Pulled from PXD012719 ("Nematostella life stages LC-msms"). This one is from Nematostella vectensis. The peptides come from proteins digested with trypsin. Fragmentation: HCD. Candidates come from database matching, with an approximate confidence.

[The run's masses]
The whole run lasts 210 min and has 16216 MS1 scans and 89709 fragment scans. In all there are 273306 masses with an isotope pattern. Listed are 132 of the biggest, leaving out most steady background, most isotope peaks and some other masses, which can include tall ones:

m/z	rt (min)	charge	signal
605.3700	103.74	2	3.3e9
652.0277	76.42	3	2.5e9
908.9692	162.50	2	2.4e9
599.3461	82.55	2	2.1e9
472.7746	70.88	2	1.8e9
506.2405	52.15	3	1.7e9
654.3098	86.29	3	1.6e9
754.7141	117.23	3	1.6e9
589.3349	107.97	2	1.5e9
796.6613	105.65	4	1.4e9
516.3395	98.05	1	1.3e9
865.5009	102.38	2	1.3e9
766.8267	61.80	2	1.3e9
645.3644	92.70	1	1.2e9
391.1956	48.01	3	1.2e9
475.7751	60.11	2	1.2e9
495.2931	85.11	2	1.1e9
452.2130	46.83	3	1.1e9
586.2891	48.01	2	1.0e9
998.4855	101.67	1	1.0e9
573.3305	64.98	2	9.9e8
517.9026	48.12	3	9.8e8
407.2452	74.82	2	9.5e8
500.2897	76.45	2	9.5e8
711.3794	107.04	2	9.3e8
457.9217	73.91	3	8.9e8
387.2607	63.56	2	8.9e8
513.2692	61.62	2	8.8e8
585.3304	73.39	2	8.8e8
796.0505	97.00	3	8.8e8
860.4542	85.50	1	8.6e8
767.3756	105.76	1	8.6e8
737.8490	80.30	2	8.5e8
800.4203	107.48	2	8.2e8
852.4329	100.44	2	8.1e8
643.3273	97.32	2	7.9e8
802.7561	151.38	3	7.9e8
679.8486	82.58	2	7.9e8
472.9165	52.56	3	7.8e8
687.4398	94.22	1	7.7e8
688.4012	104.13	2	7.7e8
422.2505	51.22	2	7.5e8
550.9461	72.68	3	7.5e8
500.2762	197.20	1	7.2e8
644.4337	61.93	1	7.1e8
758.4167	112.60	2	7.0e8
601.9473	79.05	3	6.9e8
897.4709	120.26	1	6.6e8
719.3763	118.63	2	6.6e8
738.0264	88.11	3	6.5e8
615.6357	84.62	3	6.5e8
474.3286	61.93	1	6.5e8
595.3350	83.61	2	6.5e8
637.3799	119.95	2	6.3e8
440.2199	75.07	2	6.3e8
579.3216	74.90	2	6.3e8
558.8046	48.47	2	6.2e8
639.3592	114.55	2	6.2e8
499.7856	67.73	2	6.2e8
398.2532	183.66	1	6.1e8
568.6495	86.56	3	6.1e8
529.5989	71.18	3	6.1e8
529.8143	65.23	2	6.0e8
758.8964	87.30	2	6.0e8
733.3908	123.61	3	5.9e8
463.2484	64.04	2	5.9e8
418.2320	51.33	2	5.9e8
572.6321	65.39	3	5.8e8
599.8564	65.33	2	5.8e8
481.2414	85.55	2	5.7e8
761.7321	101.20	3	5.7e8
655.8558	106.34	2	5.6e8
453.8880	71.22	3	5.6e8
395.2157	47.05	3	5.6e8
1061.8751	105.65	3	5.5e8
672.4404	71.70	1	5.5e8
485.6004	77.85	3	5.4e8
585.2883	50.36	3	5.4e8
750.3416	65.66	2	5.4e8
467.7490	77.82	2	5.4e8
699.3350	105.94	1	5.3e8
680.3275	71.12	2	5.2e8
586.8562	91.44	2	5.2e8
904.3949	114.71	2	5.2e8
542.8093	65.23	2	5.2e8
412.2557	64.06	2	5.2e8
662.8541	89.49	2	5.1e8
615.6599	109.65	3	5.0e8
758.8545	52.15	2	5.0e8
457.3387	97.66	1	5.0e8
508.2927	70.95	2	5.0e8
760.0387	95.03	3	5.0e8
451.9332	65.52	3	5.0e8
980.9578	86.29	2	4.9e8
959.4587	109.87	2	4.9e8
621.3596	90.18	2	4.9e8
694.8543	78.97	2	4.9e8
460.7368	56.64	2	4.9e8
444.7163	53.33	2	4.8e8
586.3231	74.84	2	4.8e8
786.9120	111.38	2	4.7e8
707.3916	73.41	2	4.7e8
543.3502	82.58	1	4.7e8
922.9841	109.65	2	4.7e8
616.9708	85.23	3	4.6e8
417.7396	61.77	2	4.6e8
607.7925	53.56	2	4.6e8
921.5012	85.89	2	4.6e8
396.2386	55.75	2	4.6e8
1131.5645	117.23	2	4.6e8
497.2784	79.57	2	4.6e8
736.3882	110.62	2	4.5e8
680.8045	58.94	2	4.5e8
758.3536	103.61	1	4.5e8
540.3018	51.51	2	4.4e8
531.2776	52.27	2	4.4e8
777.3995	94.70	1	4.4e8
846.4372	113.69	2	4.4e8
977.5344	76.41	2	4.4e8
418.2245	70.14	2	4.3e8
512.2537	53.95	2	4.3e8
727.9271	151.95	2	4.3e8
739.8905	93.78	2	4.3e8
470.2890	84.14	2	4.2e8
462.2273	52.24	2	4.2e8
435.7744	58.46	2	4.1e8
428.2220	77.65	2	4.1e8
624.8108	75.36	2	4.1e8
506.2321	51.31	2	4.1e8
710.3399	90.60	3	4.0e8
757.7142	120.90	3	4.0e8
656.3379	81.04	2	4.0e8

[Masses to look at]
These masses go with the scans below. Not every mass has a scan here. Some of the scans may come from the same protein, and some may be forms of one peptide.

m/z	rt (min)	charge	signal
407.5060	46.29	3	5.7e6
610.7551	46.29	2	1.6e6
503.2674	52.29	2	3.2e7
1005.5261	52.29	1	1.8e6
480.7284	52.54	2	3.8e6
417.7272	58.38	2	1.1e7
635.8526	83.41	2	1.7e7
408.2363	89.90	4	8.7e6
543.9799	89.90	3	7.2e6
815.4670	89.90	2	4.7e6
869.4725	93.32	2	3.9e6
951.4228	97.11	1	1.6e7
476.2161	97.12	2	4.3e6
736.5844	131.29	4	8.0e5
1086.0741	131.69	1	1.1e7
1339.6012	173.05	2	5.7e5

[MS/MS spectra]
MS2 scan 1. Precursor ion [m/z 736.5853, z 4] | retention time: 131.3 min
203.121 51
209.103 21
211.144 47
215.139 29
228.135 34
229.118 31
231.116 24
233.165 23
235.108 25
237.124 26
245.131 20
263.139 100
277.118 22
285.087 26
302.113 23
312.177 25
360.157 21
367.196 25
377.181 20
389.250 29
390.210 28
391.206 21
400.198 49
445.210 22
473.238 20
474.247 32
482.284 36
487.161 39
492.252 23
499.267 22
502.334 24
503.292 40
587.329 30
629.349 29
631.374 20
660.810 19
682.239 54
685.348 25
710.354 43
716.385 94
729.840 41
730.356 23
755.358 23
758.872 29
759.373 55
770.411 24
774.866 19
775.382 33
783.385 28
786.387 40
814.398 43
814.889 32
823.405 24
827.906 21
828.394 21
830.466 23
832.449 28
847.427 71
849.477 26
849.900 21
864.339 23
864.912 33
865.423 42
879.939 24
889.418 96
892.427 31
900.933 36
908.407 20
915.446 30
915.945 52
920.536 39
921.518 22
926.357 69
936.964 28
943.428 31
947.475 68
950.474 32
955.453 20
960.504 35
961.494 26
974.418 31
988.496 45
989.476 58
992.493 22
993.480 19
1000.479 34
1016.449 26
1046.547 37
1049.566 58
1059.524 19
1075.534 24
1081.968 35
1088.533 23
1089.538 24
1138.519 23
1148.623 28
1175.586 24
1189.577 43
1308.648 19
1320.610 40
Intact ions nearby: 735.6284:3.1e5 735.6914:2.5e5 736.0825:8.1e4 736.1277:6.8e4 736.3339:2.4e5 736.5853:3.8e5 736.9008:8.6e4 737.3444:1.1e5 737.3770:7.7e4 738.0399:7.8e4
Candidate: DDAQHDPFWTYEQC(+57.02)VEAAFEIGGKK isolated at M+2, 99%
From: PurE domain-containing protein (NEMVEDRAFT_v1g142804, A7T273)
Ion assignments: 926.357 (b8), 1049.566 (y10), 682.239 (b6), 915.945 (y16++ 13C), 710.354 (y13-NH3++), 1320.610 (y22++), 864.912 (y15++), 915.446 (y16++), 389.250 (y4), 783.385 (y14++), 832.449 (y8-NH3), 1148.623 (y11), 849.477 (y8), 502.334 (y5), 631.374 (y6), 660.810 (y22++++), 1308.648 (y12), 774.866 (y14-NH3++)

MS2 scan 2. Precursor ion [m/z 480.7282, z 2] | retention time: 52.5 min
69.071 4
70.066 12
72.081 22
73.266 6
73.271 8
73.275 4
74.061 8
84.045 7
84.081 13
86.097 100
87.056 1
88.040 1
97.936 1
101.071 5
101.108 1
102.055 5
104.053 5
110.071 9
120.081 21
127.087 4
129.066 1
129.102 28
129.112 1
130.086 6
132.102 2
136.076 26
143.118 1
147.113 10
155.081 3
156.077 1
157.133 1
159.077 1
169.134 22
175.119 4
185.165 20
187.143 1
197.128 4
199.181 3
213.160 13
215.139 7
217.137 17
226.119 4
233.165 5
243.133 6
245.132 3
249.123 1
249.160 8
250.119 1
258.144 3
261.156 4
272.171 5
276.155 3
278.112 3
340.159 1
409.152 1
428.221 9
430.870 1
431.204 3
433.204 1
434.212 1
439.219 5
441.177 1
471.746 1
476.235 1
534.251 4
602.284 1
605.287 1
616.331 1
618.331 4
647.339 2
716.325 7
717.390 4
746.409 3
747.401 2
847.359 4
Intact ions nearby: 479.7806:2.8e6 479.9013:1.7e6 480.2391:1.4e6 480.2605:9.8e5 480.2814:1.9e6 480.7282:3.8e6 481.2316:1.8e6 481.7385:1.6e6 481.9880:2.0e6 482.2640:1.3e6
Candidate: IMNYYEK, 99%
From: V-type proton ATPase subunit E (NEMVEDRAFT_v1g237075, A7SAS6)
Ion assignments: 86.097 (imm L/I), 129.102 (y1-H2O), 136.076 (imm Y), 217.137 (a2), 84.081 (imm K-NH3), 147.113 (y1), 716.325 (y5), 84.045 (imm E-H2O), 130.086 (y1-NH3), 104.053 (imm M), 102.055 (imm E), 439.219 (y3), 847.359 (y6), 245.132 (b2), 258.144 (y2-H2O), 276.155 (y2), 602.284 (y4), 441.177 (int. NYY), 101.108 (imm K), 87.056 (imm N), 409.152 (int. MNY)

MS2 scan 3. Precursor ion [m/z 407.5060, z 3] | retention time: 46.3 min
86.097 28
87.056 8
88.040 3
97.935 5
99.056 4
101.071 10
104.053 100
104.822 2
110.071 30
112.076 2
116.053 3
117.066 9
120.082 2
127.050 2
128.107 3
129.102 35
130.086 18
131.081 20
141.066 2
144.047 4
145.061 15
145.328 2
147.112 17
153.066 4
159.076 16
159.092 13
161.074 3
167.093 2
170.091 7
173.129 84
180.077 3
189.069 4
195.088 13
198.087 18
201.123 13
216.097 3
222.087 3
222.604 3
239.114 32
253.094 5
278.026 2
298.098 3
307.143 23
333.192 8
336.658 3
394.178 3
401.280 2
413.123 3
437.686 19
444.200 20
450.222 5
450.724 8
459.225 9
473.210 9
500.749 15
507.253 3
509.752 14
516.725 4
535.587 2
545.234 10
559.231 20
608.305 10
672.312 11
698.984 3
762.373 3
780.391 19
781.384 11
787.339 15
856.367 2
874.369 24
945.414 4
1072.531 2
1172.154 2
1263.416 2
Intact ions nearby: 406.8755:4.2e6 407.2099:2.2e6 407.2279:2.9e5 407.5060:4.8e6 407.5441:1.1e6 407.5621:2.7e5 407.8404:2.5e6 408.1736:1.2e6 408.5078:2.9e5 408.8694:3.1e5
Candidate: MGSASDIDHC(+57.02)K, 99%
From: PurE domain-containing protein (NEMVEDRAFT_v1g142804, A7T273)
Ion assignments: 104.053 (imm M), 129.102 (y1-H2O), 110.071 (imm H), 86.097 (imm L/I), 874.369 (y7), 307.143 (y2), 559.231 (y4), 131.081 (int. SA-CO), 444.200 (y3), 437.686 (y7++), 198.087 (int. GSA-H2O), 130.086 (y1-NH3), 147.112 (y1), 159.076 (int. SA), 787.339 (y6), 145.061 (int. GS), 672.312 (y5), 545.234 (y10++), 117.066 (int. GS-CO), 473.210 (y8++), 253.094 (int. DH), 189.069 (b2), 516.725 (y9++), 945.414 (y8), 394.178 (y6++), 88.040 (imm D), 161.074 (a2), 298.098 (int. HC(+57.02)), 216.097 (int. GSA), 413.123 (int. DHC(+57.02)), 222.604 (y3++), 336.658 (y5++), 856.367 (y7-H2O), 141.066 (int. SA-H2O), 127.050 (int. GS-H2O)

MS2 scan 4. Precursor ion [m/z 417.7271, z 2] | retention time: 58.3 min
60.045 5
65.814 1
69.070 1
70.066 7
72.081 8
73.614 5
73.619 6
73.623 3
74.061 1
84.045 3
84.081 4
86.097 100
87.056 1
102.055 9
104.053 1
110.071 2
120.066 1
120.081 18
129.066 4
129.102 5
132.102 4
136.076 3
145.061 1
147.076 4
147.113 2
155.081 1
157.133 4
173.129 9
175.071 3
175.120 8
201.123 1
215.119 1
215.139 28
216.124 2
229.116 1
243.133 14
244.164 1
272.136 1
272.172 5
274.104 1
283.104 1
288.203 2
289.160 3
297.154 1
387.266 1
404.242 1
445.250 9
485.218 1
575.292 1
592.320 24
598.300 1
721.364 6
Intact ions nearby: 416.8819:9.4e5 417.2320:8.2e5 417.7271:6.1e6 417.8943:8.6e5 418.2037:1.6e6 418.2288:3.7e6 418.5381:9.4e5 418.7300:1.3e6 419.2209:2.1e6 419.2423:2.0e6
Candidate: IEFGVNR, 99%
From: PurE domain-containing protein (NEMVEDRAFT_v1g142804, A7T273)
Ion assignments: 86.097 (imm L/I), 215.139 (a2), 592.320 (y5), 120.081 (imm F), 243.133 (b2), 102.055 (imm E), 445.250 (y4), 175.120 (y1), 72.081 (imm V), 721.364 (y6), 84.045 (imm E-H2O), 289.160 (y2), 575.292 (y5-NH3), 272.136 (y2-NH3), 87.056 (imm N)

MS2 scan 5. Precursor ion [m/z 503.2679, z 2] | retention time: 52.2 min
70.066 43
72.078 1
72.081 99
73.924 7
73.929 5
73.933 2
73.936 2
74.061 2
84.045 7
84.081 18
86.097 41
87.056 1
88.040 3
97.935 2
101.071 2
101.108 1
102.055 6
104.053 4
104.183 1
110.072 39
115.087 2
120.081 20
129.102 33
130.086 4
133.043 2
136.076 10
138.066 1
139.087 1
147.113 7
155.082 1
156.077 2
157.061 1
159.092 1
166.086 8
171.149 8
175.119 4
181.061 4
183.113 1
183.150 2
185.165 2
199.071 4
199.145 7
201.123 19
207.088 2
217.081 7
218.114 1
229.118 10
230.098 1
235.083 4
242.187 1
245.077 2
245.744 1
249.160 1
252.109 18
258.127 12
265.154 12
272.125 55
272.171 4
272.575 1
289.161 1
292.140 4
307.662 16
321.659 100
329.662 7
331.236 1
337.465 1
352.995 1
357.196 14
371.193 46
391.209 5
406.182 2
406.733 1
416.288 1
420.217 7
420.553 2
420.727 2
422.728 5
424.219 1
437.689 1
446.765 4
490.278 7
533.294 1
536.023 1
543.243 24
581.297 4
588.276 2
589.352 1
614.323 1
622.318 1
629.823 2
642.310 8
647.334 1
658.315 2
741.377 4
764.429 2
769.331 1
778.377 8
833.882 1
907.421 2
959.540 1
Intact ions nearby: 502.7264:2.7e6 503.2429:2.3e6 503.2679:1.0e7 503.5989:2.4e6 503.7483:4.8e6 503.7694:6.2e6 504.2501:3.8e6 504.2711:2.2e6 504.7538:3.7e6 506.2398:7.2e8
Candidate: HNPGHVVVF, 95%
From: PurE domain-containing protein (NEMVEDRAFT_v1g142804, A7T273)
Ion assignments: 321.659 (b6++), 72.081 (imm V), 272.125 (b5++), 371.193 (b7++), 70.066 (imm P), 110.072 (imm H), 543.243 (b5), 120.081 (imm F), 252.109 (b2), 265.154 (y2), 171.149 (int. VV-CO), 642.310 (b6), 166.086 (y1), 199.145 (int. VV), 490.278 (int. PGHVV), 391.209 (int. PGHV), 235.083 (b2-NH3), 741.377 (b7), 292.140 (int. PGH), 420.727 (b8++), 406.182 (b4), 155.082 (int. PG), 87.056 (imm N)

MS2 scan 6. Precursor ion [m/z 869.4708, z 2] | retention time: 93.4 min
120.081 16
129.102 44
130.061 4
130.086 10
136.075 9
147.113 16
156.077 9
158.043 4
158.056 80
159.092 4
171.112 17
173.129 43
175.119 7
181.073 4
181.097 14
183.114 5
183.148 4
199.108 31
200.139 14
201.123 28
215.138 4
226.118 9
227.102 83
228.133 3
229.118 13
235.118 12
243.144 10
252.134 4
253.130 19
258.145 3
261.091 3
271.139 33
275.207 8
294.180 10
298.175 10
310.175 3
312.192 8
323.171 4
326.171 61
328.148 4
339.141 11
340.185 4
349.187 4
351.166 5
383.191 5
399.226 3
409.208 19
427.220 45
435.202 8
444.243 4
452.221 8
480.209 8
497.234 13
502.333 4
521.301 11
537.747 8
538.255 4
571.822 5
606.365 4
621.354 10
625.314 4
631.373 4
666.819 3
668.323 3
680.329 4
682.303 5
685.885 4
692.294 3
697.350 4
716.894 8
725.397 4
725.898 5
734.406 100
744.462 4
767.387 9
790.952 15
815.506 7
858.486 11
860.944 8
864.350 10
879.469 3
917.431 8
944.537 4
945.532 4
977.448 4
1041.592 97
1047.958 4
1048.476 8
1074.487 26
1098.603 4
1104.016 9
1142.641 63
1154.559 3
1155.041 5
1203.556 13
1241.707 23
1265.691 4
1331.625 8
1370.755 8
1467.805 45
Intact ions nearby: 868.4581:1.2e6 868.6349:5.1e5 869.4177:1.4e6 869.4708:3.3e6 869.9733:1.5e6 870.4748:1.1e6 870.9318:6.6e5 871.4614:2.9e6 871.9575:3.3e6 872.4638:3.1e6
Candidate: (+43.01)-NLPEVTPEALEQVKK, 60%; something else, 40%
From: PurE domain-containing protein (NEMVEDRAFT_v1g142804, A7T273), if the peptide is right
Ion assignments: 734.406 (y13++), 1041.592 (y9), 227.102 (int. PE), 158.056 (b1), 1142.641 (y10), 326.171 (int. PEV), 427.220 (int. PEVT), 1467.805 (y13), 129.102 (y1-H2O), 173.129 (int. VT-CO), 271.139 (b2), 199.108 (int. TP), 201.123 (int. VT), 1241.707 (y11), 253.130 (b2-H2O), 171.112 (int. TP-CO), 147.113 (y1), 790.952 (y14++), 200.139 (int. QV-CO), 181.097 (int. TP-H2O), 497.234 (b4), 229.118 (int. EV), 521.301 (y9++), 298.175 (int. VTP), 621.354 (y11++), 130.086 (y1-NH3), 243.144 (a2), 275.207 (y2), 480.209 (b4-NH3), 1370.755 (y12), 815.506 (y7), 571.822 (y10++), 725.898 (y13-NH3++), 183.114 (int. VT-H2O), 351.166 (b3-NH3), 502.333 (y4), 685.885 (y12++), 744.462 (y6), 977.448 (b9-NH3), 725.397 (y13-H2O++), 328.148 (int. TPE), 680.329 (b6-NH3), 945.532 (y8 13C), 631.373 (y5), 130.061 (a1), 697.350 (b6), 340.185 (int. LPE), 944.537 (y8), 228.133 (int. QV), 668.323 (int. PEALEQ)

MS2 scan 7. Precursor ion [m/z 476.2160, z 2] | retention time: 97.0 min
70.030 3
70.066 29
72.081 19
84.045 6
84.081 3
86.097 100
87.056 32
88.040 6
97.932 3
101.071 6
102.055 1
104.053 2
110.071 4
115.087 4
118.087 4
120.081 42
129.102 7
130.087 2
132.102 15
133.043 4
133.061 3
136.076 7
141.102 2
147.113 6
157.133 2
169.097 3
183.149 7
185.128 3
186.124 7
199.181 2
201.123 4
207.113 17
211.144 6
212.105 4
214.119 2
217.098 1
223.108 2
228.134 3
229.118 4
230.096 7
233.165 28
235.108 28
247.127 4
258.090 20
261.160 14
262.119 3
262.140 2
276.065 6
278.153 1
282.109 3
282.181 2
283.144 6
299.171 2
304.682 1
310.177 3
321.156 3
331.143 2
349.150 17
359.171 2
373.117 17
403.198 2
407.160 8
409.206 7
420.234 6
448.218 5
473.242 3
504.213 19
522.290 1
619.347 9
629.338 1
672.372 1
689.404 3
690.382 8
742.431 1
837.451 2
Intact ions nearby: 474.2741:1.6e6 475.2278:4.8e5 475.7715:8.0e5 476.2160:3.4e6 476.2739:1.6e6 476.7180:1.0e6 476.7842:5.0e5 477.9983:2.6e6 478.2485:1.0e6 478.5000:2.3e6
Candidate: SFNVPC(+57.02)DL, 99%
From: PurE domain-containing protein (NEMVEDRAFT_v1g142804, A7T273)
Ion assignments: 86.097 (imm L/I), 120.081 (imm F), 87.056 (imm N), 70.066 (imm P), 235.108 (b2), 258.090 (int. PC(+57.02)), 72.081 (imm V), 504.213 (y4), 373.117 (int. PC(+57.02)D), 349.150 (b3), 207.113 (a2), 132.102 (y1), 407.160 (y3), 230.096 (int. PC(+57.02)-CO), 186.124 (int. NV-CO), 88.040 (imm D), 276.065 (int. C(+57.02)D), 448.218 (b4), 229.118 (y2-H2O), 247.127 (y2), 133.043 (imm C(cam)), 262.119 (int. FN), 321.156 (a3), 214.119 (int. NV), 331.143 (b3-H2O), 217.098 (b2-H2O)

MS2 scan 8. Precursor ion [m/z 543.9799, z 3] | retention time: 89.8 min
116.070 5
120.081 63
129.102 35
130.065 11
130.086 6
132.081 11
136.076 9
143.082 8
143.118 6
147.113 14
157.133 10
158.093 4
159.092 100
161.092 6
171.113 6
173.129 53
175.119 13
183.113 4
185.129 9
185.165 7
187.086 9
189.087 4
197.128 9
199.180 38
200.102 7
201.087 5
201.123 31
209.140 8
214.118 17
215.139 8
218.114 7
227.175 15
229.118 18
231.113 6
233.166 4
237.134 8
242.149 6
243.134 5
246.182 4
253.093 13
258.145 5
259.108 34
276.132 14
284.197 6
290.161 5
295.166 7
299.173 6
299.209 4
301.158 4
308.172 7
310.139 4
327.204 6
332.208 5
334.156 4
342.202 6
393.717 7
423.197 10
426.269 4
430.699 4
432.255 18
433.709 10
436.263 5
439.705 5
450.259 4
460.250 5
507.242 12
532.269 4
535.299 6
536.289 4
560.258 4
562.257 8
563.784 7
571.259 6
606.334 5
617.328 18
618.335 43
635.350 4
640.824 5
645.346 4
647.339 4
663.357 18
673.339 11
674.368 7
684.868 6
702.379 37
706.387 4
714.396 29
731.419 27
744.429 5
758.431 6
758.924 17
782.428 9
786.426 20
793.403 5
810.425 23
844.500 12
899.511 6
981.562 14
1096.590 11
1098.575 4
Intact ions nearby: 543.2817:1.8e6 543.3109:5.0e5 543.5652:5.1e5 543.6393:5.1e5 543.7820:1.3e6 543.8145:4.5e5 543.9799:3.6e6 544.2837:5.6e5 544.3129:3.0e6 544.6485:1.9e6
Candidate: ILGLHDHIIWGSLR, 99%
From: PurE domain-containing protein (NEMVEDRAFT_v1g142804, A7T273)
Ion assignments: 159.092 (imm W), 618.335 (y5), 199.180 (a2), 702.379 (y12++), 714.396 (y6-NH3), 731.419 (y6), 786.426 (b7), 432.255 (y4), 617.328 (y10++), 758.924 (y13++), 227.175 (b2), 981.562 (y8), 175.119 (y1), 844.500 (y7), 1096.590 (y9), 423.197 (int. GLHD), 393.717 (b7++), 308.172 (int. GLH), 758.431 (a7), 899.511 (b8), 284.197 (b3), 258.145 (int. GSL), 450.259 (b8++), 301.158 (y5-NH3++), 158.093 (y1-NH3)

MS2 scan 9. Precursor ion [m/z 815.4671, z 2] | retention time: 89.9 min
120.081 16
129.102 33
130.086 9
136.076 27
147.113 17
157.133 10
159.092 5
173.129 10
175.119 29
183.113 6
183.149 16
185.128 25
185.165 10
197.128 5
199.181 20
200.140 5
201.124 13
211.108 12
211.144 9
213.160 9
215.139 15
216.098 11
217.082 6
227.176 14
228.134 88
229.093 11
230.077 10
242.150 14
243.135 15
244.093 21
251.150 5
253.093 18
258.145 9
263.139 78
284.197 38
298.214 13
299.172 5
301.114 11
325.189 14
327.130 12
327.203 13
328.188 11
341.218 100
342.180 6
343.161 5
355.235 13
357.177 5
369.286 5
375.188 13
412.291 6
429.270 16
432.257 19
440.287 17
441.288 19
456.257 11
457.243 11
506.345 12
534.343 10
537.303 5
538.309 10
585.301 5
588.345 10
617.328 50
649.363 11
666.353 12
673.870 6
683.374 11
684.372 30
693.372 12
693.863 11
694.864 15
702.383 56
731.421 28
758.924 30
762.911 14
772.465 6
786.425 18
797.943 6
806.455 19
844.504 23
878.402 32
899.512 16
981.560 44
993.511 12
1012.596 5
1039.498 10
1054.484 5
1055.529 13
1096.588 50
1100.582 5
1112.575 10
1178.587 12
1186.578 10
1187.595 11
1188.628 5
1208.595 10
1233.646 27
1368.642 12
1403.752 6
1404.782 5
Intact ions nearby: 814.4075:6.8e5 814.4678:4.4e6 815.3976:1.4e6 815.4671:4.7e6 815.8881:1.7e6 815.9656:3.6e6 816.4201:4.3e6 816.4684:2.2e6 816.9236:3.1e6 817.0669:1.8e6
The same neutral mass as scan 8, at another charge and at about the same time. Shared peaks include scan 8's y4, y6, y7, y8, y9, y10++, y12++ and y13++.
Candidate: ILGLHDHIIWGSLR, 99%
From: PurE domain-containing protein (NEMVEDRAFT_v1g142804, A7T273)
Ion assignments: 702.383 (y12++), 617.328 (y10++), 1096.588 (y9), 981.560 (y8), 284.197 (b3), 758.924 (y13++), 175.119 (y1), 731.421 (y6), 1233.646 (y10), 844.504 (y7), 199.181 (a2), 432.257 (y4), 806.455 (prec-H2O++), 786.425 (b7), 899.512 (b8), 227.176 (b2), 693.372 (y12-H2O++), 506.345 (a5), 649.363 (b6), 693.863 (y12-NH3++), 534.343 (b5), 258.145 (int. GSL), 673.870 (y11++), 1403.752 (y12), 1012.596 (b9), 159.092 (imm W)

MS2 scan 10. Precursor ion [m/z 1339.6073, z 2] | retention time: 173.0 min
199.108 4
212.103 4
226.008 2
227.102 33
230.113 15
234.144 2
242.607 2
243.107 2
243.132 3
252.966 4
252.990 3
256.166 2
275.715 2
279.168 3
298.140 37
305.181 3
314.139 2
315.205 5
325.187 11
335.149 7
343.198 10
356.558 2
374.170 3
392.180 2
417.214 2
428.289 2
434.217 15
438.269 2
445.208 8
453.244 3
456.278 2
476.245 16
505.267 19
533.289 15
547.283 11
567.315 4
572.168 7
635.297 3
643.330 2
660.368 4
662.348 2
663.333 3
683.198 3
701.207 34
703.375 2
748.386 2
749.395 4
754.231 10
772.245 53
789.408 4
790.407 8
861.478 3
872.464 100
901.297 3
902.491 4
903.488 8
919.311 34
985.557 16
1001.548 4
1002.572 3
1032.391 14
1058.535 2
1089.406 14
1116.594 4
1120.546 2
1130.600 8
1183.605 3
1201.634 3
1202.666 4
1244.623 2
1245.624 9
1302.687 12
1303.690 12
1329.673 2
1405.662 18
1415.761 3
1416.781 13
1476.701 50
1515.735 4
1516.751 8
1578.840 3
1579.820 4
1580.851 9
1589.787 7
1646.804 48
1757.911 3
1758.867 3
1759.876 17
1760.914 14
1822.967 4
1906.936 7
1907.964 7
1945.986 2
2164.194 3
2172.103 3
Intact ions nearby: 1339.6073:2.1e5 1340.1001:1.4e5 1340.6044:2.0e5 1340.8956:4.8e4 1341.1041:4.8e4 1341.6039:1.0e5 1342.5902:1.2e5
Candidate: C(+39.99)ESDPEAFIGIAC(+57.02)EMIPLEVVC(+57.02)R, 70%; something else, 30%
From: PurE domain-containing protein (NEMVEDRAFT_v1g142804, A7T273), if the peptide is right
Ion assignments: 872.464 (y7), 772.245 (b7), 1476.701 (y12), 1646.804 (y14), 298.140 (int. PEA), 701.207 (b6), 919.311 (b8), 227.102 (int. PE), 1405.662 (y11), 1759.876 (y15), 985.557 (y8), 434.217 (y3), 533.289 (y4), 1032.391 (b9), 1089.406 (b10), 754.231 (b7-H2O), 1245.624 (y10), 445.208 (int. PEAF), 1589.787 (y13), 572.168 (b5), 1906.936 (y16), 335.149 (y2), 199.108 (int. PE-CO), 1116.594 (y9), 683.198 (b6-H2O), 243.132 (int. LE), 901.297 (b8-H2O)

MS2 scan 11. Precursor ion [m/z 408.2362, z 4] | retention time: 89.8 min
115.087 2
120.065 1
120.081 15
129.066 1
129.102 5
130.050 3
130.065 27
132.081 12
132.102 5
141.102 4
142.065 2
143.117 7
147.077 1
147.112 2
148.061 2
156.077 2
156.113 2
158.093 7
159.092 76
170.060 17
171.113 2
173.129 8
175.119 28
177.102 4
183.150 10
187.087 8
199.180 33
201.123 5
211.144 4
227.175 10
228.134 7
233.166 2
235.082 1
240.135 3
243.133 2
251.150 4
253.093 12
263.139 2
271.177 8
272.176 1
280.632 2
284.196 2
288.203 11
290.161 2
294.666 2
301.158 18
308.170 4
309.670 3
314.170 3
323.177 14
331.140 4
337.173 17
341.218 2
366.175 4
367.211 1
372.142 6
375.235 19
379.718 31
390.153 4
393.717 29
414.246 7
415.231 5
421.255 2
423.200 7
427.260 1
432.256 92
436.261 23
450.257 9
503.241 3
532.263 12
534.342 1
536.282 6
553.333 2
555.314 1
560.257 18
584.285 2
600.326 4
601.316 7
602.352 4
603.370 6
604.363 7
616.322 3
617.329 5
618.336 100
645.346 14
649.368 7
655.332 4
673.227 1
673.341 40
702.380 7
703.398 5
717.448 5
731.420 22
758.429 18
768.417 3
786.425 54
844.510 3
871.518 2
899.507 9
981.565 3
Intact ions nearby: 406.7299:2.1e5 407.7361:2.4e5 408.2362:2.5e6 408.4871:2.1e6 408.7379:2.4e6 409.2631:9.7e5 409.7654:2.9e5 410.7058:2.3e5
The same neutral mass as scan 8, in a different charge state and at about the same time. Recurring here: that scan's y1, y4, y5, y6, y7, y8, y10++ and y12++.
Candidate: ILGLHDHIIWGSLR, 99%
From: PurE domain-containing protein (NEMVEDRAFT_v1g142804, A7T273)
Ion assignments: 618.336 (y5), 432.256 (y4), 159.092 (imm W), 786.425 (b7), 199.180 (a2), 393.717 (b7++), 175.119 (y1), 731.420 (y6), 375.235 (y3), 301.158 (y5-NH3++), 758.429 (a7), 253.093 (int. HD), 288.203 (y2), 227.175 (b2), 450.257 (b8++), 899.507 (b8), 173.129 (int. SL-CO), 271.177 (y2-NH3), 702.380 (y12++), 423.200 (int. GLHD), 414.246 (y4-H2O), 143.117 (int. LG-CO), 158.093 (y1-NH3), 649.368 (b6), 617.329 (y10++), 415.231 (y4-NH3), 201.123 (int. SL), 366.175 (int. LHD), 390.153 (int. HDH), 251.150 (int. LH), 600.326 (y5-H2O), 331.140 (int. WGS), 308.170 (int. GLH), 768.417 (b7-H2O), 981.565 (y8), 844.510 (y7), 309.670 (y5++), 871.518 (a8), 421.255 (int. LGLH), 171.113 (int. LG), 284.196 (b3), 534.342 (b5)

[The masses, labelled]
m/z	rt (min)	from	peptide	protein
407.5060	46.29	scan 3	MGSASDIDHC(+57.02)K	PurE domain-containing protein (A7T273)
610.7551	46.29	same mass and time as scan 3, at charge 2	MGSASDIDHC(+57.02)K	PurE domain-containing protein (A7T273)
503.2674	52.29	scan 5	HNPGHVVVF	PurE domain-containing protein (A7T273)
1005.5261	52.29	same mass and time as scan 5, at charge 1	HNPGHVVVF	PurE domain-containing protein (A7T273)
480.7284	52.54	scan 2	IMNYYEK	V-type proton ATPase subunit E (A7SAS6)
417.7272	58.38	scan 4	IEFGVNR	PurE domain-containing protein (A7T273)
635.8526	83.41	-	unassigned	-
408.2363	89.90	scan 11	ILGLHDHIIWGSLR	PurE domain-containing protein (A7T273)
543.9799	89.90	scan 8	ILGLHDHIIWGSLR	PurE domain-containing protein (A7T273)
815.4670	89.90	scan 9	ILGLHDHIIWGSLR	PurE domain-containing protein (A7T273)
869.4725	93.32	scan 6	(+43.01)-NLPEVTPEALEQVKK (uncertain)	PurE domain-containing protein (A7T273), if the peptide is right
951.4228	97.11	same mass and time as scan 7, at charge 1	SFNVPC(+57.02)DL	PurE domain-containing protein (A7T273)
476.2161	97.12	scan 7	SFNVPC(+57.02)DL	PurE domain-containing protein (A7T273)
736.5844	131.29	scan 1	DDAQHDPFWTYEQC(+57.02)VEAAFEIGGKK isolated at M+2	PurE domain-containing protein (A7T273)
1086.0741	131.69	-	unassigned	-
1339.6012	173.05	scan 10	C(+39.99)ESDPEAFIGIAC(+57.02)EMIPLEVVC(+57.02)R (uncertain)	PurE domain-containing protein (A7T273), if the peptide is right

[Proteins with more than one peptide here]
- Scans 1, 3, 4, 5, 7, 8, 9 and 11: 6 peptides of PurE domain-containing protein (NEMVEDRAFT_v1g142804, A7T273). These scans cover residues 130-154, 190-196, 260-279, 287-294 and 387-400 of its 421 residues. Scans 6 and 10 may belong here too.